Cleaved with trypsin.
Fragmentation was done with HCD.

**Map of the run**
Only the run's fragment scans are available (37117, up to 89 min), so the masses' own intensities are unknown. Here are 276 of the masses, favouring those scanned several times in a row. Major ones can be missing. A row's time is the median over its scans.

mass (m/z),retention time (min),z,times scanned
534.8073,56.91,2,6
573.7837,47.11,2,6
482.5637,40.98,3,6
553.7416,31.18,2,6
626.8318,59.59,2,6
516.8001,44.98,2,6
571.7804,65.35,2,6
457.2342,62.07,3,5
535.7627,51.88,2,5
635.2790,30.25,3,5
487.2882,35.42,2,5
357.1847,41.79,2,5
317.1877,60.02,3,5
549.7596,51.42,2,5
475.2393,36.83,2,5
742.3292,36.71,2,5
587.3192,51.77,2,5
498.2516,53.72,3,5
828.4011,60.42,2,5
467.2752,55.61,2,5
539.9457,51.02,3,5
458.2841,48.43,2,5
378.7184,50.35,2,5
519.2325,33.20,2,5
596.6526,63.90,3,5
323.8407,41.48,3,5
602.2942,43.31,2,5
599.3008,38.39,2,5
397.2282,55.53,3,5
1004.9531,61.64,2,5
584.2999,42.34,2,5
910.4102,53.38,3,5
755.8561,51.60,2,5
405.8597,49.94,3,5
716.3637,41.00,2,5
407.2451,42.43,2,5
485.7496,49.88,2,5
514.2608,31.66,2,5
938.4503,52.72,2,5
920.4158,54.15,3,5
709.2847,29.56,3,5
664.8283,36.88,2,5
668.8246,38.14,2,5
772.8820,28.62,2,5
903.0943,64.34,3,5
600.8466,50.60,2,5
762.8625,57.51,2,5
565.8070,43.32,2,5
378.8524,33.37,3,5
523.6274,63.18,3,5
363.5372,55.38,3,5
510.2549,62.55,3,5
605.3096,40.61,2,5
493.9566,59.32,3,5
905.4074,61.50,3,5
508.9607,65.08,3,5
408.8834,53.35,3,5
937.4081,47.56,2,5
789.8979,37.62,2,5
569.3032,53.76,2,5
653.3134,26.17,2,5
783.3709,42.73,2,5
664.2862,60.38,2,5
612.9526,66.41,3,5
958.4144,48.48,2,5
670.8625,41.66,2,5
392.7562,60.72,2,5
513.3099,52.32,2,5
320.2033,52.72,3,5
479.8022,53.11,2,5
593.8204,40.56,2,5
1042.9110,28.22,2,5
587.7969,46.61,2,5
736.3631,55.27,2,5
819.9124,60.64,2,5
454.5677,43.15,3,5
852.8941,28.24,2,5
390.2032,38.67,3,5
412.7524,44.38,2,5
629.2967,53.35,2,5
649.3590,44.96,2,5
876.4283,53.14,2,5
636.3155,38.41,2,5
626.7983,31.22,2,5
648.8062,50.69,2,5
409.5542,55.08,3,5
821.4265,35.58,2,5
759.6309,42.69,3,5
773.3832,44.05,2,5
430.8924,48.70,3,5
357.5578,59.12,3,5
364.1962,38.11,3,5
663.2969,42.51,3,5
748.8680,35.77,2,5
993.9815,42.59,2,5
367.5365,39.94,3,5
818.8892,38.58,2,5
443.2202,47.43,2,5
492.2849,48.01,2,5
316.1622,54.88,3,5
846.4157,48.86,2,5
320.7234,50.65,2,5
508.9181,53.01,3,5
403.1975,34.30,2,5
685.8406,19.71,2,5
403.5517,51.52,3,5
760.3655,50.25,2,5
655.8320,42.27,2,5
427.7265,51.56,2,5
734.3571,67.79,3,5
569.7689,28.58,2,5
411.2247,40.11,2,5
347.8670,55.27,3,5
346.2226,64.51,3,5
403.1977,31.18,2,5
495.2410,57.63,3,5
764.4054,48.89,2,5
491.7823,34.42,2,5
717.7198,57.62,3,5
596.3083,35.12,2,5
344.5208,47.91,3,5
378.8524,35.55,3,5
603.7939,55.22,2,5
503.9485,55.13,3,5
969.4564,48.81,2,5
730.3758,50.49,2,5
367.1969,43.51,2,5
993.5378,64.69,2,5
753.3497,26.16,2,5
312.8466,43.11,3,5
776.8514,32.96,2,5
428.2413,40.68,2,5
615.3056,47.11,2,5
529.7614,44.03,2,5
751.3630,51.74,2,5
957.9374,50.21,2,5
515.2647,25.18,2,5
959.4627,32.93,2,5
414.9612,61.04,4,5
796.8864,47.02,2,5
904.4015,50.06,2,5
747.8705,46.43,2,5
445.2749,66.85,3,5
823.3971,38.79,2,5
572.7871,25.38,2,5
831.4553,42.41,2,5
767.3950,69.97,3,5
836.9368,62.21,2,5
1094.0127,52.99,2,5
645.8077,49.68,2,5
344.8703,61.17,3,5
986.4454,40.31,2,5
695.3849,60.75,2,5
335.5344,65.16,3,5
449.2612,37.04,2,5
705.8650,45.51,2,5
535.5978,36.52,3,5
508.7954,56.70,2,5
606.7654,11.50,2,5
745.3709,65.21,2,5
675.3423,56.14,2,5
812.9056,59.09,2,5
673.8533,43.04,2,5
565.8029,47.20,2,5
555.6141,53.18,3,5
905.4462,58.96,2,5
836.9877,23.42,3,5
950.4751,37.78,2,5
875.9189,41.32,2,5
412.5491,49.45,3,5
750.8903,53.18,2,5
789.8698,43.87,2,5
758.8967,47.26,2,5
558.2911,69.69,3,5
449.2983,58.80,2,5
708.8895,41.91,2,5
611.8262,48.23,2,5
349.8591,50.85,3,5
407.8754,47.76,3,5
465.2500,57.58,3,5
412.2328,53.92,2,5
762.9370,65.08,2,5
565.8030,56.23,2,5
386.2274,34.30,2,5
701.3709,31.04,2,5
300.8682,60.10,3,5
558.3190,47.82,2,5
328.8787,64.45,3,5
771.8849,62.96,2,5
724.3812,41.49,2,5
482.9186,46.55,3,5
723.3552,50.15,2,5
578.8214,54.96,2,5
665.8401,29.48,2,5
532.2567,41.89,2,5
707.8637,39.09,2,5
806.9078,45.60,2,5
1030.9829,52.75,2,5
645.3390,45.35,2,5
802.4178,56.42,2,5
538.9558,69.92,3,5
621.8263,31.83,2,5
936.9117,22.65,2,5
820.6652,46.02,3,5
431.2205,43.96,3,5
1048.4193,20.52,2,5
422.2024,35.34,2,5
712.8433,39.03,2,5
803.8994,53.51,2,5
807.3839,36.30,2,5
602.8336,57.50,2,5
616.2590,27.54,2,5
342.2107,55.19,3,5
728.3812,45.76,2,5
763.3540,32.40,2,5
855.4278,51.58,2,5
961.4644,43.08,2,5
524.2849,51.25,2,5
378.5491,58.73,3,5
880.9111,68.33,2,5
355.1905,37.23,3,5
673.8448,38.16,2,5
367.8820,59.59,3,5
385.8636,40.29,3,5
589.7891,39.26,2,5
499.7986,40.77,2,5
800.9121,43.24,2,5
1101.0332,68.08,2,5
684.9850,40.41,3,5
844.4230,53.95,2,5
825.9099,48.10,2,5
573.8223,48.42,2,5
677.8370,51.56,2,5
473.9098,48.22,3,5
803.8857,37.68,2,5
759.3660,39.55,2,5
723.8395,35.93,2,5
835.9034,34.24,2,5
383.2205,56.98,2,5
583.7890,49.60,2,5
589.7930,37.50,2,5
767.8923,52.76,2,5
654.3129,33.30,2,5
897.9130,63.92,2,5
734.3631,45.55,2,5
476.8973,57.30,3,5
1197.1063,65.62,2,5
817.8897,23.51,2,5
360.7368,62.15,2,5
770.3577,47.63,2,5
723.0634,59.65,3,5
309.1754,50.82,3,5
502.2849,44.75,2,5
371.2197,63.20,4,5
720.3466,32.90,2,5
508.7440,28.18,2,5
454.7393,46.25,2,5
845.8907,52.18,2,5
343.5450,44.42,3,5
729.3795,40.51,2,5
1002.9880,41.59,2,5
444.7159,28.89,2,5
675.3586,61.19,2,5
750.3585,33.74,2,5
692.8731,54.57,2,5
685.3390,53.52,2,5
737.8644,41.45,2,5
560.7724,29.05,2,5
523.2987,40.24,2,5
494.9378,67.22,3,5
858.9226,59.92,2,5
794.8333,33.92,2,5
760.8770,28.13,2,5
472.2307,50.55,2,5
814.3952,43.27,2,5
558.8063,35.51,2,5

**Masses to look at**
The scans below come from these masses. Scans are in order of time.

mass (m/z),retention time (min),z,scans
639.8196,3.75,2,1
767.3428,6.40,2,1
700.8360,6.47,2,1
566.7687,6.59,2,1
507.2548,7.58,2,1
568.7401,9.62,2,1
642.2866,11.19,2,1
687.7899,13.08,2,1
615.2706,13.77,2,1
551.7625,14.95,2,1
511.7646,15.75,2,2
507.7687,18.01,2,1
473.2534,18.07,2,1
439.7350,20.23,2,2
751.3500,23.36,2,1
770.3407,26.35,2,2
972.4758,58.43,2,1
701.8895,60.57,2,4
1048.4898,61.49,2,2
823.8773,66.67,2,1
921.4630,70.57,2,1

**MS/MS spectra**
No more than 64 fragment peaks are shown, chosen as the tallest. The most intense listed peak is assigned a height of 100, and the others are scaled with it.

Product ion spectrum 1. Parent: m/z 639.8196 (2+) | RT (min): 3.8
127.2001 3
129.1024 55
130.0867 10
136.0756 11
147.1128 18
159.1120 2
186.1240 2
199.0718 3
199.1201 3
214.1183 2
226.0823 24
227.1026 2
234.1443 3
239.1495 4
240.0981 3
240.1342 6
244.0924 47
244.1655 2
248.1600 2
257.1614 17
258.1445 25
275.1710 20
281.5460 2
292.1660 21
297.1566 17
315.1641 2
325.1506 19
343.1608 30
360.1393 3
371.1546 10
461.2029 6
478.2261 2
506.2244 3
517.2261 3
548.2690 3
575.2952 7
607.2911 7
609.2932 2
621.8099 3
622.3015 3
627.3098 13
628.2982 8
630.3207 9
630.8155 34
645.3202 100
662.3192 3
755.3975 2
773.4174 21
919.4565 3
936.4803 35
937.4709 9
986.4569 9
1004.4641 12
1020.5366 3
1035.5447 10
Peptide matches:
  ENVYKPGTDQK - firm, 99%
Interpreted peaks: 645.3202 [y6+], 129.1024 [y1-H2O+], 244.0924 [b2+], 936.4803 [y8+], 630.8155 [p-H2O++], 343.1608 [b3+], 258.1445 [y2-NH3+], 226.0823 [b2-H2O+], 773.4174 [y7+], 292.1660 [int(YK)], 275.1710 [y2+], 325.1506 [b3-H2O+], 147.1128 [y1+], 257.1614 [y2-H2O+], 627.3098 [y6-H2O+], 1004.4641 [b9+], 136.0756 [immonium Y], 130.0867 [y1-NH3+], 1035.5447 [y9+], 371.1546 [int(PGTD)], 986.4569 [b9-H2O+], 628.2982 [y6-NH3+], 575.2952 [y10++], 548.2690 [y5+], 506.2244 [b4+], 919.4565 [y8-NH3+], 186.1240 [int(NV-CO)], 315.1641 [a3+], 478.2261 [a4+], 755.3975 [y7-H2O+], 214.1183 [int(NV)]

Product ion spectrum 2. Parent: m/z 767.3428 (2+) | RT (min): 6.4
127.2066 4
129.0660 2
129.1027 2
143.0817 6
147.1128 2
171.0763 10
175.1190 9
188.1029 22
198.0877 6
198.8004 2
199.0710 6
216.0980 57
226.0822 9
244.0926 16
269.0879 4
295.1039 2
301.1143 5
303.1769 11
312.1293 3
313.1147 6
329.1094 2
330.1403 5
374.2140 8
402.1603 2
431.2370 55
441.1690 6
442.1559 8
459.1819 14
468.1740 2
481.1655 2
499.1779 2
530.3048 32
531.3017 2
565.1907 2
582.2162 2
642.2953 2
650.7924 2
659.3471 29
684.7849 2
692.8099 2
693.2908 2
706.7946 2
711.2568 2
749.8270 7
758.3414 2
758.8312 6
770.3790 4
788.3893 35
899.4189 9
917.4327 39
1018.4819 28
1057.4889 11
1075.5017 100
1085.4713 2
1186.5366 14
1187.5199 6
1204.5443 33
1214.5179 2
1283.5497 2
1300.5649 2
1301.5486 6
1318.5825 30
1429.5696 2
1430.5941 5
Peptide matches:
  NTNEGTEEEVGAQR - firm, 99%
Interpreted peaks: 1075.5017 [y10+], 216.0980 [b2+], 431.2370 [y4+], 917.4327 [y8+], 788.3893 [y7+], 1204.5443 [y11+], 530.3048 [y5+], 1318.5825 [y12+], 659.3471 [y6+], 1018.4819 [y9+], 188.1029 [a2+], 244.0926 [int(NE)], 459.1819 [b4+], 1186.5366 [y11-H2O+], 1057.4889 [y10-H2O+], 303.1769 [y2+], 899.4189 [y8-H2O+], 175.1190 [y1+], 226.0822 [int(NE-H2O)], 374.2140 [y3+], 442.1559 [b4-NH3+], 313.1147 [b3-NH3+], 1187.5199 [y11-NH3+], 198.0877 [b2-H2O+], 199.0710 [b2-NH3+], 441.1690 [b4-H2O+], 758.8312 [p-NH3++], 330.1403 [b3+], 301.1143 [int(NEG)], 770.3790 [y7-H2O+], 312.1293 [b3-H2O+], 758.3414 [p-H2O++], 1300.5649 [y12-H2O+], 129.0660 [int(GA)], 650.7924 [y12-H2O++], 402.1603 [int(TNEG)], 499.1779 [b5-NH3+]

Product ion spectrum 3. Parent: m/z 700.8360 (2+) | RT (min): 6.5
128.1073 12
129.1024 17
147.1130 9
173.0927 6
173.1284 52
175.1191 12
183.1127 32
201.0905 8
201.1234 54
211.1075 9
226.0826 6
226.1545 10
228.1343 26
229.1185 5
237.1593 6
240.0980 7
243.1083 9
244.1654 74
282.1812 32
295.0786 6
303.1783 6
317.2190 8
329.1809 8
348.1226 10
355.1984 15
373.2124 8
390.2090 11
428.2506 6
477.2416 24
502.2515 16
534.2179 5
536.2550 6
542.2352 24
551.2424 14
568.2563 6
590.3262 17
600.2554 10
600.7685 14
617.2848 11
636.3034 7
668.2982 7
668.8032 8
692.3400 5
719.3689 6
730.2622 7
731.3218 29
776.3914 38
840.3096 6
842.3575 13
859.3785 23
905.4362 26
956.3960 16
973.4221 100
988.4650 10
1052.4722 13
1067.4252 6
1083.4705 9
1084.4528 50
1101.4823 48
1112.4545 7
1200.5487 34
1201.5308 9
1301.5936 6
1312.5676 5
Peptide matches:
  VTVQNQNDEEPK - firm, 99%
Interpreted peaks: 973.4221 [y8+], 244.1654 [y2+], 201.1234 [b2+], 173.1284 [a2+], 1084.4528 [y9-NH3+], 1101.4823 [y9+], 1200.5487 [y10+], 282.1812 [b3-H2O+], 183.1127 [b2-H2O+], 731.3218 [y6+], 228.1343 [int(VQ)], 542.2352 [y9-H2O++], 859.3785 [y7+], 129.1024 [y1-H2O+], 502.2515 [y4+], 956.3960 [y8-NH3+], 355.1984 [y3-H2O+], 551.2424 [y9++], 842.3575 [y7-NH3+], 226.1545 [y2-H2O+], 600.2554 [y5-NH3+], 243.1083 [int(QN)], 1083.4705 [y9-H2O+], 147.1130 [y1+], 373.2124 [y3+], 329.1809 [int(TVQ)], 428.2506 [b4+], 1301.5936 [y11+]

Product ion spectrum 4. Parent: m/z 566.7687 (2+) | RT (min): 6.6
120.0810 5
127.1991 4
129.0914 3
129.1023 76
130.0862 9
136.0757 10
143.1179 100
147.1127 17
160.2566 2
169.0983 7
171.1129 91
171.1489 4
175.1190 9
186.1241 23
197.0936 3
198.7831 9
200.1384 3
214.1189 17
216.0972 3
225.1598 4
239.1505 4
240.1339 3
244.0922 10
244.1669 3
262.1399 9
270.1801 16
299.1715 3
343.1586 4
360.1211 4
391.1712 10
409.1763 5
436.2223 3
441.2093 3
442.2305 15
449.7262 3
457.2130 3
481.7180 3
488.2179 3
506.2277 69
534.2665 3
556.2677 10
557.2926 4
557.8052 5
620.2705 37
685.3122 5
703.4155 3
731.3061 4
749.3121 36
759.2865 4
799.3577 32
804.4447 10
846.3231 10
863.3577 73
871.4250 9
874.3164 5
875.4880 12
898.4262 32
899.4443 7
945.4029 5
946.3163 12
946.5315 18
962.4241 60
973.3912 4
Peptide matches:
  AVVNENPM(ox)DK - firm, 99%
Interpreted peaks: 143.1179 [a2+], 171.1129 [b2+], 129.1023 [y1-H2O+], 863.3577 [y7+], 506.2277 [y4+], 962.4241 [y8+], 620.2705 [y5+], 749.3121 [y6+], 799.3577 [y7-CH4SO+], 898.4262 [y8-CH4SO+], 186.1241 [int(VN-CO)], 214.1189 [int(VN)], 147.1127 [y1+], 270.1801 [b3+], 442.2305 [y4-CH4SO+], 846.3231 [y7-NH3+], 244.0922 [int(NE)], 130.0862 [y1-NH3+], 262.1399 [y2+], 945.4029 [y8-NH3+], 685.3122 [y6-CH4SO+], 409.1763 [y3+], 360.1211 [int(PM(ox)D)], 343.1586 [int(VNE)], 731.3061 [y6-H2O+], 488.2179 [y4-H2O+], 216.0972 [int(NE-CO)], 481.7180 [y8++]

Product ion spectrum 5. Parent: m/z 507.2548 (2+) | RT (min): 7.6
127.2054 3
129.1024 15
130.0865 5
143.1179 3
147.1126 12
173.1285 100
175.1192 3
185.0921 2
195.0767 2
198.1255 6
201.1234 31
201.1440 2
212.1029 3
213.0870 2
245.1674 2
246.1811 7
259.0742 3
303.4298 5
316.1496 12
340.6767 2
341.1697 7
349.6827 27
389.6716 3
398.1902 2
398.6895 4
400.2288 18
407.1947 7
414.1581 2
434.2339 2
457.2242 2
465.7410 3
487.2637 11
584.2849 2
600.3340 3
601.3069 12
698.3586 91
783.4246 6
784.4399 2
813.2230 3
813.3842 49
Peptide matches:
  SIDPNSPGAR - good, 95%
Interpreted peaks: 173.1285 [a2+], 698.3586 [y7+], 813.3842 [y8+], 201.1234 [b2+], 349.6827 [y7++], 400.2288 [y4+], 316.1496 [b3+], 601.3069 [y6+], 487.2637 [y5+], 341.1697 [y7-NH3++], 407.1947 [y8++], 212.1029 [int(PN)], 175.1192 [y1+], 185.0921 [int(SP)], 340.6767 [y7-H2O++], 398.1902 [y8-H2O++], 584.2849 [y6-NH3+], 213.0870 [int(DP)]

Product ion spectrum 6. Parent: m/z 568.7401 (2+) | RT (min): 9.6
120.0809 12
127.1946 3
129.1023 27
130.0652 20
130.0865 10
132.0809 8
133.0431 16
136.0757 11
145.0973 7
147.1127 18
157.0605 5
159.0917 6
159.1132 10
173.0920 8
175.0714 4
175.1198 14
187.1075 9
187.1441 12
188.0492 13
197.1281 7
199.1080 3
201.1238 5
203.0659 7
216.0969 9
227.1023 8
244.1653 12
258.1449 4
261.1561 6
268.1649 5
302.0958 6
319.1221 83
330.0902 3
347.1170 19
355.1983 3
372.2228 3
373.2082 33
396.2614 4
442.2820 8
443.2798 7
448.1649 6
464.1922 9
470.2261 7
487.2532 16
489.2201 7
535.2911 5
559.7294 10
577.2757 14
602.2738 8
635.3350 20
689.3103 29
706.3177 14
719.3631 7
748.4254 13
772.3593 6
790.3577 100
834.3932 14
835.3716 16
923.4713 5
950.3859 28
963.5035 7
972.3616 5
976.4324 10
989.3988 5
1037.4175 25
Peptide matches:
  C(cam)WTSDNPEK - firm, 99%
Interpreted peaks: 790.3577 [y7+], 319.1221 [a2+], 373.2082 [y3+], 689.3103 [y6+], 129.1023 [y1-H2O+], 347.1170 [b2+], 147.1127 [y1+], 133.0431 [a1+], 487.2532 [y4+], 976.4324 [y8+], 559.7294 [p-H2O++], 130.0865 [y1-NH3+], 602.2738 [y5+], 227.1023 [int(PE)], 203.0659 [int(SD)], 470.2261 [y4-NH3+], 448.1649 [b3+], 159.0917 [immonium W], 175.0714 [int(SD-CO)], 258.1449 [y2-H2O+], 355.1983 [y3-H2O+], 199.1080 [int(PE-CO)]

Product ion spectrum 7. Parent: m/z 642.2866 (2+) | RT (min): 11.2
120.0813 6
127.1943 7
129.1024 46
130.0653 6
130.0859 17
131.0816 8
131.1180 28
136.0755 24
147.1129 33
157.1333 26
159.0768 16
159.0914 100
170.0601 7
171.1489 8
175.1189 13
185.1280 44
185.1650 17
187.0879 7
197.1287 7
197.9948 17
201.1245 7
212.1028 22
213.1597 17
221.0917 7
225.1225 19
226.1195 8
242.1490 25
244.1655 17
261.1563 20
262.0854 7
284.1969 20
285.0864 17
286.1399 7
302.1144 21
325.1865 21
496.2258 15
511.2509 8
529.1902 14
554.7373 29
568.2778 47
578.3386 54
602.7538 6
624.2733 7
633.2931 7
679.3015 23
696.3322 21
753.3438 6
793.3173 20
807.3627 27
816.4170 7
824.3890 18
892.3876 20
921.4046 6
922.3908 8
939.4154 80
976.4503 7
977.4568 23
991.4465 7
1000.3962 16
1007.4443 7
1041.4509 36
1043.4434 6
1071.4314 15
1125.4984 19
Peptide matches:
  GTWDQQGSYNK - firm, 99%
Interpreted peaks: 159.0914 [immonium W], 939.4154 [y8+], 568.2778 [y5+], 129.1024 [y1-H2O+], 147.1129 [y1+], 554.7373 [y9-NH3++], 807.3627 [y7-NH3+], 136.0755 [immonium Y], 679.3015 [y6-NH3+], 696.3322 [y6+], 302.1144 [int(WD)], 261.1563 [y2+], 1125.4984 [y9+], 824.3890 [y7+], 130.0859 [y1-NH3+], 159.0768 [b2+], 131.0816 [a2+], 922.3908 [y8-NH3+], 511.2509 [y4+], 921.4046 [y8-H2O+]

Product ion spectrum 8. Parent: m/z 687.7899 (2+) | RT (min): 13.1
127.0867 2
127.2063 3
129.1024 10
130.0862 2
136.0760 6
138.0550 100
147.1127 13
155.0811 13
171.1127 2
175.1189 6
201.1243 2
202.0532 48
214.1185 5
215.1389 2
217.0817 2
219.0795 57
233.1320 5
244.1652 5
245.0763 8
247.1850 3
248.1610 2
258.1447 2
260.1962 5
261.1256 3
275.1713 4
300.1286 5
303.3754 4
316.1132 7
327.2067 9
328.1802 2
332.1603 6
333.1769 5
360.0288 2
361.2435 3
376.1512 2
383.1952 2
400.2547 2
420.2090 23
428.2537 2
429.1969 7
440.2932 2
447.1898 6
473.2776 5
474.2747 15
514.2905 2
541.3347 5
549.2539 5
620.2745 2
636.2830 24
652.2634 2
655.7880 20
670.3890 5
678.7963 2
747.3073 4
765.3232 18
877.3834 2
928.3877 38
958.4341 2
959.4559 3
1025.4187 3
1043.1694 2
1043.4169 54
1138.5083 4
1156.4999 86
Peptide matches:
  AM(ox)LDYESESGEK - firm, 99%
Interpreted peaks: 1156.4999 [y10+], 219.0795 [b2+], 1043.4169 [y9+], 928.3877 [y8+], 636.2830 [y6+], 420.2090 [y4+], 655.7880 [p-CH4SO++], 765.3232 [y7+], 155.0811 [b2-CH4SO+], 147.1127 [y1+], 129.1024 [y1-H2O+], 136.0760 [immonium Y], 332.1603 [b3+], 447.1898 [b4+], 549.2539 [y5+], 233.1320 [int(M(ox)L-CO)], 333.1769 [y3+], 261.1256 [int(M(ox)L)], 383.1952 [b4-CH4SO+], 258.1447 [y2-H2O+], 130.0862 [y1-NH3+], 217.0817 [int(ES)], 376.1512 [int(M(ox)LD)]

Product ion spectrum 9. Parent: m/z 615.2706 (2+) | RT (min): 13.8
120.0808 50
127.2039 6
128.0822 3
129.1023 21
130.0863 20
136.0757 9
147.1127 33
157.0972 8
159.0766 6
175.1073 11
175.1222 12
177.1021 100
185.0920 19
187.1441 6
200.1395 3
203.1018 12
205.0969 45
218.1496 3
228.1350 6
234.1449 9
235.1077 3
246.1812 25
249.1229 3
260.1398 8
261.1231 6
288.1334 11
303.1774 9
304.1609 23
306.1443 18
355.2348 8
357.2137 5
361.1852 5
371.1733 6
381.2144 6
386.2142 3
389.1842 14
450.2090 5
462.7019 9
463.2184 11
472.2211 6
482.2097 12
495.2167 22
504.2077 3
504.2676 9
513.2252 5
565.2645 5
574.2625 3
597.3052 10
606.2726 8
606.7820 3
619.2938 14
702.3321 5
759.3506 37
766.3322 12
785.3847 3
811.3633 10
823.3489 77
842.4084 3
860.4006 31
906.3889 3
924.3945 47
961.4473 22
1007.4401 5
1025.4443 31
Peptide matches:
  GFTTGM(ox)DEEVK - firm, 99%
Interpreted peaks: 177.1021 [a2+], 823.3489 [y7+], 120.0808 [immonium F], 924.3945 [y8+], 205.0969 [b2+], 759.3506 [y7-CH4SO+], 147.1127 [y1+], 860.4006 [y8-CH4SO+], 1025.4443 [y9+], 246.1812 [y2+], 961.4473 [y9-CH4SO+], 129.1023 [y1-H2O+], 130.0863 [y1-NH3+], 185.0920 [int(TT-H2O)], 306.1443 [b3+], 619.2938 [y5+], 389.1842 [b4-H2O+], 203.1018 [int(TT)], 766.3322 [y6+], 288.1334 [b3-H2O+], 175.1073 [int(TT-CO)], 462.7019 [y8++], 504.2676 [y4+], 159.0766 [int(TG)], 513.2252 [y9++], 702.3321 [y6-CH4SO+], 1007.4401 [y9-H2O+], 357.2137 [y3-H2O+], 249.1229 [int(FT)], 906.3889 [y8-H2O+]

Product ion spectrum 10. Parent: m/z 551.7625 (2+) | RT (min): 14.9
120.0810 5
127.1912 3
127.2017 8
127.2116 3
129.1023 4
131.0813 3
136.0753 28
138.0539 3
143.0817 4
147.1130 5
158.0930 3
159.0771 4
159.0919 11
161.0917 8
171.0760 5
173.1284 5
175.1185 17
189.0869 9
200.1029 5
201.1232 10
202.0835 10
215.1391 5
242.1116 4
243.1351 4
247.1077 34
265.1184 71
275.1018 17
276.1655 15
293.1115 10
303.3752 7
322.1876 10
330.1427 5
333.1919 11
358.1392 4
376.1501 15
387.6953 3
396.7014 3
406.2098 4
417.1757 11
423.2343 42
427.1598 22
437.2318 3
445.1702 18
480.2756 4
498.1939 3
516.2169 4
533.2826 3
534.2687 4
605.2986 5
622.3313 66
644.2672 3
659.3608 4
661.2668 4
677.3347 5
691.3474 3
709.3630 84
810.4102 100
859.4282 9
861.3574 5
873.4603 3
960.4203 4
Peptide matches:
  EYTSAQFTR - firm, 99%
Interpreted peaks: 810.4102 [y7+], 709.3630 [y6+], 265.1184 [a2+], 622.3313 [y5+], 423.2343 [y3+], 136.0753 [immonium Y], 175.1185 [y1+], 275.1018 [b2-H2O+], 376.1501 [b3-H2O+], 276.1655 [y2+], 293.1115 [b2+], 189.0869 [int(TS)], 161.0917 [int(TS-CO)], 171.0760 [int(TS-H2O)], 200.1029 [int(AQ)], 605.2986 [y5-NH3+], 120.0810 [immonium F], 406.2098 [y3-NH3+], 534.2687 [y4-NH3+], 159.0771 [int(SA)], 158.0930 [y1-NH3+], 691.3474 [y6-H2O+], 131.0813 [int(SA-CO)], 396.7014 [y7-H2O++], 533.2826 [y4-H2O+]

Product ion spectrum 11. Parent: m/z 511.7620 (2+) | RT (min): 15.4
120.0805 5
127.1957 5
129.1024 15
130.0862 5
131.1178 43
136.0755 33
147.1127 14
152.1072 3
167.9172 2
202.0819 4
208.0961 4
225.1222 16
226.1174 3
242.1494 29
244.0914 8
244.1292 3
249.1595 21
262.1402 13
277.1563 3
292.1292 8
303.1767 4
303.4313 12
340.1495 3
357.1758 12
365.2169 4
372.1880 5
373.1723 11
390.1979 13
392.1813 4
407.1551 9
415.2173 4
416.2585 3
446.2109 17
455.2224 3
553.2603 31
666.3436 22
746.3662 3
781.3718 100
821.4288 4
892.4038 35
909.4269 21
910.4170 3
Peptide matches:
  LQDLYQDK - firm, 99%
Interpreted peaks: 781.3718 [y6+], 892.4038 [y7-NH3+], 136.0755 [immonium Y], 553.2603 [y4+], 242.1494 [b2+], 666.3436 [y5+], 249.1595 [int(LY-CO)], 909.4269 [y7+], 446.2109 [y7-H2O++], 225.1222 [b2-NH3+], 129.1024 [y1-H2O+], 147.1127 [y1+], 262.1402 [y2+], 390.1979 [y3+], 357.1758 [b3+], 373.1723 [y3-NH3+], 407.1551 [int(YQD)], 244.0914 [int(QD)], 292.1292 [int(YQ)], 372.1880 [y3-H2O+], 130.0862 [y1-NH3+], 392.1813 [int(DLY)], 244.1292 [y2-H2O+], 277.1563 [int(LY)], 340.1495 [b3-NH3+], 455.2224 [y7++]

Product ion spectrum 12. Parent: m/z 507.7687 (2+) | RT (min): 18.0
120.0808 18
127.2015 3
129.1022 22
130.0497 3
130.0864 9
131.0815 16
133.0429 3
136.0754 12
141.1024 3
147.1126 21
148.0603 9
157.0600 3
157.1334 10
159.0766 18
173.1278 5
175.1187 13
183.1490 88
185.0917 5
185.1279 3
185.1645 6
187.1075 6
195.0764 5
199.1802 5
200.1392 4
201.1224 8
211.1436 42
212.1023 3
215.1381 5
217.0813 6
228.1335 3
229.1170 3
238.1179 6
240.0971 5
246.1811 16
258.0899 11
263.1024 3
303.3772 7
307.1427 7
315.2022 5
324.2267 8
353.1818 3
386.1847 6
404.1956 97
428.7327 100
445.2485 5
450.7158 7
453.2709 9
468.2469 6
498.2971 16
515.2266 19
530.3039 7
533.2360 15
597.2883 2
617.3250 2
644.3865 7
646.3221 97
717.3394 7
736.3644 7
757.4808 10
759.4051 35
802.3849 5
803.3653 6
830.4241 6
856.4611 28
Peptide matches:
  ASPILEPC(cam)K - firm, 99%
Interpreted peaks: 428.7327 [y7++], 404.1956 [y3+], 646.3221 [y5+], 183.1490 [int(PI-CO)], 211.1436 [int(PI)], 759.4051 [y6+], 856.4611 [y7+], 129.1022 [y1-H2O+], 147.1126 [y1+], 515.2266 [y4-H2O+], 159.0766 [b2+], 131.0815 [a2+], 533.2360 [y4+], 258.0899 [int(PC(cam))], 130.0864 [y1-NH3+], 453.2709 [int(PILE)], 324.2267 [int(PIL)], 307.1427 [y2+], 238.1179 [b3-H2O+], 386.1847 [y3-H2O+], 185.0917 [int(SP)], 133.0429 [immonium C(cam)], 228.1335 [a3+]

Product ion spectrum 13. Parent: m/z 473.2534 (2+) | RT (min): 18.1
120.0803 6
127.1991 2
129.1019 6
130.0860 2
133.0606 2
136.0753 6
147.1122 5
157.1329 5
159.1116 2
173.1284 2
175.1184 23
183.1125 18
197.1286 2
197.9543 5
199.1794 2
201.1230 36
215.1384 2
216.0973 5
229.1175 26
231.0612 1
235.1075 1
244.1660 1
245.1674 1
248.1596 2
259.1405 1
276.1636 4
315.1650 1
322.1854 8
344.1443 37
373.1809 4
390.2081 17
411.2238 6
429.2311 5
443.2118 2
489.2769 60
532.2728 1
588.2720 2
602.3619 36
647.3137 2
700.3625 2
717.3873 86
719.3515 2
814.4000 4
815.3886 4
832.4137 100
Peptide matches:
  IDDIVNTR - firm, 99%
Interpreted peaks: 832.4137 [y7+], 717.3873 [y6+], 489.2769 [y4+], 344.1443 [b3+], 201.1230 [a2+], 602.3619 [y5+], 229.1175 [b2+], 175.1184 [y1+], 390.2081 [y3+], 216.0973 [int(NT)], 373.1809 [y3-NH3+], 814.4000 [y7-H2O+], 815.3886 [y7-NH3+], 276.1636 [y2+], 443.2118 [int(DDIV)], 700.3625 [y6-NH3+], 231.0612 [int(DD)], 259.1405 [y2-NH3+], 315.1650 [int(VNT)]

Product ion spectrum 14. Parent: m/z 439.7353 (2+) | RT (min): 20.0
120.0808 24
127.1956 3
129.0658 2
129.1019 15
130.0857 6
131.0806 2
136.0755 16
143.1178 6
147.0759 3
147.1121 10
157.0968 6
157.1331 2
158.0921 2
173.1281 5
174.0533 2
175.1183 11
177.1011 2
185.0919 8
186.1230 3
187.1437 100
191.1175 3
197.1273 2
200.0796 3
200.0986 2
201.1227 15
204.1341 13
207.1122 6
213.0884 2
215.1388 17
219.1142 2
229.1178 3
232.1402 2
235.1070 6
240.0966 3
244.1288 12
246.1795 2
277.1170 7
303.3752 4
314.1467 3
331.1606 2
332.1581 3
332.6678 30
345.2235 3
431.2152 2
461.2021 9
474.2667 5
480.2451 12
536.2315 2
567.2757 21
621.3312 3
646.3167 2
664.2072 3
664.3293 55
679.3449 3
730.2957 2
Peptide matches:
  TLPSFEGK - good, 85%
Interpreted peaks: 187.1437 [a2+], 664.3293 [y6+], 332.6678 [y6++], 120.0808 [immonium F], 567.2757 [y5+], 215.1388 [b2+], 129.1019 [y1-H2O+], 204.1341 [y2+], 480.2451 [y4+], 147.1121 [y1+], 461.2021 [int(PSFE)], 185.0919 [int(PS)], 277.1170 [int(FE)], 130.0857 [y1-NH3+], 207.1122 [int(SF-CO)], 157.0968 [int(PS-CO)], 235.1070 [int(SF)], 332.1581 [int(PSF)], 186.1230 [y2-H2O+], 314.1467 [int(PSF-H2O)], 197.1273 [b2-H2O+], 646.3167 [y6-H2O+]

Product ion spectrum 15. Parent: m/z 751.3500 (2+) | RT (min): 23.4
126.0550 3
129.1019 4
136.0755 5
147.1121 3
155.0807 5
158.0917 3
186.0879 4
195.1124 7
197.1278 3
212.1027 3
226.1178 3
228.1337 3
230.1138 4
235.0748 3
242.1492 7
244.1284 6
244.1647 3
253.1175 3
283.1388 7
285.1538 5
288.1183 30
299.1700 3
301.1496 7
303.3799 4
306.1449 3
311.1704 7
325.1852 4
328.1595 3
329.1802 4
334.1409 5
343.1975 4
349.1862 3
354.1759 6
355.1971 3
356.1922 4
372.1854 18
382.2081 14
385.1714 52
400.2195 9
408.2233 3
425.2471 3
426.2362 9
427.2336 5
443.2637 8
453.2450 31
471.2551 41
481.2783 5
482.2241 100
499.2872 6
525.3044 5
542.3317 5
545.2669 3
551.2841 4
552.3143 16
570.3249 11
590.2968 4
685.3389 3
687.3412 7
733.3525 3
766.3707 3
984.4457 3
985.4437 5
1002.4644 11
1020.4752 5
Peptide matches:
  VGQAAYANTGSPPPGD - good, 90%
Interpreted peaks: 482.2241 [y5+], 385.1714 [y4+], 288.1183 [y3+], 1002.4644 [b11-H2O+], 285.1538 [b3+], 427.2336 [b5+], 1020.4752 [b11+], 136.0755 [immonium Y], 590.2968 [b6+], 129.1019 [a2+], 356.1922 [b4+], 349.1862 [int(PPPG)], 306.1449 [int(AAY)], 328.1595 [int(GQAA)]

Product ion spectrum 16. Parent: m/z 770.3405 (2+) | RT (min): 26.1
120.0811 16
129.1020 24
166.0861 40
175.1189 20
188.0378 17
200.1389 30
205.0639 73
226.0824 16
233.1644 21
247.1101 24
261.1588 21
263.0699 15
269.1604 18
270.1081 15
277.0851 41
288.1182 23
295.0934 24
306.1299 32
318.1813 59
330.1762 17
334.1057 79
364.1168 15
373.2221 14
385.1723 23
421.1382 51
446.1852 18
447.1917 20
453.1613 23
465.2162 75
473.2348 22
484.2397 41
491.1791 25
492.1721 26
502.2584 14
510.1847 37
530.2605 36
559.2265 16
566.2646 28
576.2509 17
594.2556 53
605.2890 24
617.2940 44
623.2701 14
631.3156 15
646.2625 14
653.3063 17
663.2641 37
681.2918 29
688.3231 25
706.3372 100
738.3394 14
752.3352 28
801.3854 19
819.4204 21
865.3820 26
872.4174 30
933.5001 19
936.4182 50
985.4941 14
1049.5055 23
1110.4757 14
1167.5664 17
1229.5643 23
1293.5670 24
Peptide matches:
  VM(ox)DEIASM(ox)ENNVR - good, 90%
Interpreted peaks: 936.4182 [y8+], 872.4174 [y8-CH4SO+], 865.3820 [y7+], 491.1791 [b4+], 1293.5670 [y11+], 247.1101 [b2+], 1049.5055 [y9+], 175.1189 [y1+], 801.3854 [y7-CH4SO+], 631.3156 [y5+], 738.3394 [p-CH4SO++]

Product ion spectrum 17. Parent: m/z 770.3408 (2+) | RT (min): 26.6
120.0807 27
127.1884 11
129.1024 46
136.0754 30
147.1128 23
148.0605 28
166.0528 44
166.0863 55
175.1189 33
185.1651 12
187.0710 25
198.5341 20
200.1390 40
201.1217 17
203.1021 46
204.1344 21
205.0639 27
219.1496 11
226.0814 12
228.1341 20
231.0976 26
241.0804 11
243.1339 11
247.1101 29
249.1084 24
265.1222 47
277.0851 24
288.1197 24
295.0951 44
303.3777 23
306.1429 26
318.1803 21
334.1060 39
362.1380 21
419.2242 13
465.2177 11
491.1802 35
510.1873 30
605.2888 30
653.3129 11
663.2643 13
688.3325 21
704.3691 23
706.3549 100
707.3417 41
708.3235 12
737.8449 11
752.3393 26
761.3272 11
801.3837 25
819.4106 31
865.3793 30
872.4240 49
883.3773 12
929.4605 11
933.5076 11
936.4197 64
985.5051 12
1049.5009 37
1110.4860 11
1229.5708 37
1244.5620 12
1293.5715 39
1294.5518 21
The same precursor as scan 16 and at about the same time. Recurring here: that scan's b2+, b4+, y1+, y7+, y8+, y9+ and y11+.
Peptide matches:
  VM(ox)DEIASM(ox)ENNVR - firm, 99%
Interpreted peaks: 936.4197 [y8+], 872.4240 [y8-CH4SO+], 1293.5715 [y11+], 1049.5009 [y9+], 1229.5708 [y11-CH4SO+], 491.1802 [b4+], 175.1189 [y1+], 865.3793 [y7+], 247.1101 [b2+], 801.3837 [y7-CH4SO+], 362.1380 [b3+], 985.5051 [y9-CH4SO+]

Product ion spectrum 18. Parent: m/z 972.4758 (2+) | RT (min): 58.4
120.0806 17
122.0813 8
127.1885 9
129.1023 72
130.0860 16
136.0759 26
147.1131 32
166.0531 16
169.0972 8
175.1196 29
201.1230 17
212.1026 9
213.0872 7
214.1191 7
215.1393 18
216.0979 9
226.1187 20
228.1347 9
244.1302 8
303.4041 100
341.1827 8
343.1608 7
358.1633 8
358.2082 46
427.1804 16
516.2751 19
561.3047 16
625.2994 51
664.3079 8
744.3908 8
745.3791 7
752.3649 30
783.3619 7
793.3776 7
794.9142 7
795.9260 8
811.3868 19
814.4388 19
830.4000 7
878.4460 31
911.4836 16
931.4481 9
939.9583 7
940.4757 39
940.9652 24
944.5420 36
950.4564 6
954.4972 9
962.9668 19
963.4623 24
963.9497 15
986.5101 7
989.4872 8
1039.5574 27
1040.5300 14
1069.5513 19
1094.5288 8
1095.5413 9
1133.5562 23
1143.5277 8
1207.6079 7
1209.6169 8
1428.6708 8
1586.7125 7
Peptide matches:
  (pyro)-QEDVDKIM(ox)LELDGTPNK - good, 90%
Interpreted peaks: 129.1023 [y1-H2O+], 358.2082 [y3+], 147.1131 [y1+], 963.4623 [p-H2O++], 1133.5562 [y10+], 811.3868 [b7+], 1069.5513 [y10-CH4SO+], 516.2751 [y5+], 130.0860 [y1-NH3+], 963.9497 [p-NH3++], 341.1827 [y3-NH3+], 244.1302 [y2-NH3+], 358.1633 [int(ELD)], 744.3908 [y7+], 1428.6708 [b12+], 986.5101 [y9+], 745.3791 [y13++], 793.3776 [b7-H2O+], 794.9142 [y14++], 213.0872 [a2+], 1586.7125 [b14+]

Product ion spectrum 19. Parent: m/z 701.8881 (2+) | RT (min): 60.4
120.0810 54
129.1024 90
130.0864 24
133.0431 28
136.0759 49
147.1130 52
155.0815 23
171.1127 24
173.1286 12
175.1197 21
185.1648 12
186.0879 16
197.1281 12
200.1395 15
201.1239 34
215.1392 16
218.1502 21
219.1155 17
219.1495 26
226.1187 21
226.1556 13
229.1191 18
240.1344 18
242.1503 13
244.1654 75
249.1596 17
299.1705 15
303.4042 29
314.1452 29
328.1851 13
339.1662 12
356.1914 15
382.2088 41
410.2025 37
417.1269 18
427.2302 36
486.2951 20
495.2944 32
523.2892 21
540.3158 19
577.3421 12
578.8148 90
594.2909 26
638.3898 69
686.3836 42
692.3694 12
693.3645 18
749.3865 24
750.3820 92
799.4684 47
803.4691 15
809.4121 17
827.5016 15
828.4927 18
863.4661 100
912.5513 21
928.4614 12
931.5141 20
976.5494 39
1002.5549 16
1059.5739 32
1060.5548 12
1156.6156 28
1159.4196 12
Peptide matches:
  LGANAILGVSM(ox)AAAK - firm, 99%
Interpreted peaks: 863.4661 [y9+], 750.3820 [y8+], 129.1024 [y1-H2O+], 147.1130 [y1+], 799.4684 [y9-CH4SO+], 686.3836 [y8-CH4SO+], 976.5494 [y10+], 410.2025 [b5-NH3+], 427.2302 [b5+], 201.1239 [y2-NH3+], 314.1452 [int(GANA)], 594.2909 [y6+], 171.1127 [b2+], 130.0864 [y1-NH3+], 218.1502 [y2+], 523.2892 [b6-NH3+], 912.5513 [y10-CH4SO+], 540.3158 [b6+], 693.3645 [y7+], 299.1705 [int(NAI)], 200.1395 [y2-H2O+], 356.1914 [b4+], 242.1503 [b3+], 339.1662 [b4-NH3+]

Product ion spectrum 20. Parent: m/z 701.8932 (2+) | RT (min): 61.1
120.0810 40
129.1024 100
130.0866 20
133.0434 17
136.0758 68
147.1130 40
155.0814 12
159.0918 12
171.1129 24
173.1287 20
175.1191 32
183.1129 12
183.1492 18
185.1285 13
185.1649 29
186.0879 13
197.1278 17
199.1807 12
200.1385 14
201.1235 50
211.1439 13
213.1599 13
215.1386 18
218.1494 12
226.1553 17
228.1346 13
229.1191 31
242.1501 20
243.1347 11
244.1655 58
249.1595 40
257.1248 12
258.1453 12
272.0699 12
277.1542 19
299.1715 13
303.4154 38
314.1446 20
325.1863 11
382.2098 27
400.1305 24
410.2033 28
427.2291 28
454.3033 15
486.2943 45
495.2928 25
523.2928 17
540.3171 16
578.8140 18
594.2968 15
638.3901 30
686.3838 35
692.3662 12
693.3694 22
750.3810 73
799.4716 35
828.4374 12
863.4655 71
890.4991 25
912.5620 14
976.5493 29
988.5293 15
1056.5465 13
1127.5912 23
The same precursor as scan 19. Recurring here: that scan's b5+, b6+, y1+, y2+, y6+, y8+, y9+ and y10+.
Peptide matches:
  LGANAILGVSM(ox)AAAK - firm, 99%
Interpreted peaks: 129.1024 [y1-H2O+], 750.3810 [y8+], 863.4655 [y9+], 201.1235 [y2-NH3+], 147.1130 [y1+], 686.3838 [y8-CH4SO+], 799.4716 [y9-CH4SO+], 976.5493 [y10+], 410.2033 [b5-NH3+], 427.2291 [b5+], 171.1129 [b2+], 314.1446 [int(GANA)], 242.1501 [b3+], 130.0866 [y1-NH3+], 523.2928 [b6-NH3+], 540.3171 [b6+], 594.2968 [y6+], 200.1385 [y2-H2O+], 299.1715 [int(NAI)], 257.1248 [int(ANA)], 218.1494 [y2+]

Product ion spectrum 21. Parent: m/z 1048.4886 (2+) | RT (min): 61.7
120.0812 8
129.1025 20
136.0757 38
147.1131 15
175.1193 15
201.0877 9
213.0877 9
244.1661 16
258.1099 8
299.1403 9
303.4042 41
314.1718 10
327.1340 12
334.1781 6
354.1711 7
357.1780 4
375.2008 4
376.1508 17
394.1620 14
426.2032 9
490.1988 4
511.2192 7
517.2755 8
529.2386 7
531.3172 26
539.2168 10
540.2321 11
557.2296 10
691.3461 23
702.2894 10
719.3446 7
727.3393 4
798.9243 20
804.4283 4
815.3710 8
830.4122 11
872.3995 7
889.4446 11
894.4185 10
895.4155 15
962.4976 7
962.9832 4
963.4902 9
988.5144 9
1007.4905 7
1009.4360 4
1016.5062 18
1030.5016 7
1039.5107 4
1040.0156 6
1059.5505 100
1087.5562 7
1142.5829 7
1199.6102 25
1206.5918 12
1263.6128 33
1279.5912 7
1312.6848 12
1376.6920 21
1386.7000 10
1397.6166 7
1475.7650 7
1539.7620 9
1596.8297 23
Peptide matches:
  ETYYYLGM(ox)PGTIC(cam)PTSVK - firm, 99%
Interpreted peaks: 1059.5505 [y10+], 136.0757 [immonium Y], 1263.6128 [y12+], 531.3172 [y5+], 1199.6102 [y12-CH4SO+], 691.3461 [y6+], 1376.6920 [y13+], 129.1025 [y1-H2O+], 376.1508 [b3-H2O+], 147.1131 [y1+], 394.1620 [b3+], 1206.5918 [y11+], 327.1340 [int(YY)], 702.2894 [b5-H2O+], 539.2168 [b4-H2O+], 557.2296 [b4+], 213.0877 [b2-H2O+], 1539.7620 [y14+], 299.1403 [int(YY-CO)], 815.3710 [b6-H2O+], 1475.7650 [y14-CH4SO+], 962.4976 [y9+], 1142.5829 [y11-CH4SO+], 334.1781 [int(YLG)], 804.4283 [y7+], 490.1988 [int(YYY)]

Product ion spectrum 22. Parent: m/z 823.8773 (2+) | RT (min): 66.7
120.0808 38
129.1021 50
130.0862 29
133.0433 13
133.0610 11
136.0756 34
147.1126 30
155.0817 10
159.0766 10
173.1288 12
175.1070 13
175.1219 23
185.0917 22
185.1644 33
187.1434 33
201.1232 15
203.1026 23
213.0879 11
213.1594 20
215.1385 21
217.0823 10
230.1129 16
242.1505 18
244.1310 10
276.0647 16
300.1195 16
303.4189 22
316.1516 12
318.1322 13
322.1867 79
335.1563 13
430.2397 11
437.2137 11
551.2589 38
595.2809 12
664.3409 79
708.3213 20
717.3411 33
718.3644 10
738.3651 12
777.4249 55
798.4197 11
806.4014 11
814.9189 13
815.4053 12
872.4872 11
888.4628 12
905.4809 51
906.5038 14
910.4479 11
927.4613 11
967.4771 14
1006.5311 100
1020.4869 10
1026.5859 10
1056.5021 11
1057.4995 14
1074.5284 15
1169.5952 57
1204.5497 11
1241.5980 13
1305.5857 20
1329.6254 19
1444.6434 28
Peptide matches:
  TTDC(cam)YTQILNDFR - firm, 99%
Interpreted peaks: 1006.5311 [y8+], 322.1867 [y2+], 664.3409 [y5+], 1169.5952 [y9+], 777.4249 [y6+], 905.4809 [y7+], 551.2589 [y4+], 120.0808 [immonium F], 136.0756 [immonium Y], 1444.6434 [y11+], 203.1026 [b2+], 185.0917 [b2-H2O+], 1329.6254 [y10+], 242.1505 [int(QI)], 276.0647 [int(DC(cam))], 300.1195 [b3-H2O+], 230.1129 [int(TQ)], 133.0433 [immonium C(cam)], 318.1322 [b3+], 175.1070 [a2+], 888.4628 [y7-NH3+], 437.2137 [y3+], 217.0823 [int(TD)]

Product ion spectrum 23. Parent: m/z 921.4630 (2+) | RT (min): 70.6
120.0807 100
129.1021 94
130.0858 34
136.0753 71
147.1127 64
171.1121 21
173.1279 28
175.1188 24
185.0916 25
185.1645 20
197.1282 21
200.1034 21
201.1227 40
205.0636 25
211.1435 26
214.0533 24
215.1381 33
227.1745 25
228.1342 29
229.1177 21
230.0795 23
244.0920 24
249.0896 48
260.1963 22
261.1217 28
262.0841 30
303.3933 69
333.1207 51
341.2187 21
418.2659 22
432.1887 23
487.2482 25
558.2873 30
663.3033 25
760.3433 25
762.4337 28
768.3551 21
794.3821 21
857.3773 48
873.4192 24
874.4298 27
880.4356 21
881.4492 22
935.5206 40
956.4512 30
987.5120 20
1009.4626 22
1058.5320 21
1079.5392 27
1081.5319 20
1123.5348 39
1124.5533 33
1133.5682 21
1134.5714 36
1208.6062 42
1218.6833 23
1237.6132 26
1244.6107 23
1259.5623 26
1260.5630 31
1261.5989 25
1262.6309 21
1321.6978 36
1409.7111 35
Peptide matches:
  M(ox)GGAVFQFIISDAGPEGK as its M+2 isotope - fair, 80%
  M(ox)GGAVFQ(deam)FIISDAGPEGK as its M+1 isotope - speculative, 5%
The 1 Da shift has two readings: isotope or deamidation.
Interpreted peaks, assuming the first: 120.0807 [immonium F], 129.1021 [y1-H2O+], 147.1127 [y1+], 333.1207 [b4+], 1134.5714 [y11+ isotope], 130.0858 [y1-NH3+], 262.0841 [b3+], 558.2873 [y6+], 228.1342 [int(GAV)], 874.4298 [y9+ isotope], 760.3433 [y8+], 487.2482 [y5+], 205.0636 [b2+], 873.4192 [y9+], 244.0920 [int(DAG)], 432.1887 [b5+], 1244.6107 [y12-NH3+], 1133.5682 [y11+]

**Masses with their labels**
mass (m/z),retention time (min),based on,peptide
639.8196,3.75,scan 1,ENVYKPGTDQK
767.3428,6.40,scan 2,NTNEGTEEEVGAQR
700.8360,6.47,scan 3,VTVQNQNDEEPK
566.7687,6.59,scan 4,AVVNENPM(ox)DK
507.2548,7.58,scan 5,SIDPNSPGAR
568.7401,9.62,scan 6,C(cam)WTSDNPEK
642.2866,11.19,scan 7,GTWDQQGSYNK
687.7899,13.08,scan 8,AM(ox)LDYESESGEK
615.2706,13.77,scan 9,GFTTGM(ox)DEEVK
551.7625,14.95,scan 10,EYTSAQFTR
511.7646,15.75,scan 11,LQDLYQDK
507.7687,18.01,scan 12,ASPILEPC(cam)K
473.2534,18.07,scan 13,IDDIVNTR
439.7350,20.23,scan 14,TLPSFEGK
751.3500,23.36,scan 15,VGQAAYANTGSPPPGD
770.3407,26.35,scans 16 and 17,VM(ox)DEIASM(ox)ENNVR
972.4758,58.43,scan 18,(pyro)-QEDVDKIM(ox)LELDGTPNK
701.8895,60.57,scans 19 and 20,LGANAILGVSM(ox)AAAK
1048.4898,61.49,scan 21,ETYYYLGM(ox)PGTIC(cam)PTSVK
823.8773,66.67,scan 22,TTDC(cam)YTQILNDFR
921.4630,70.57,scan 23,M(ox)GGAVFQFIISDAGPEGK as its M+2 isotope (uncertain)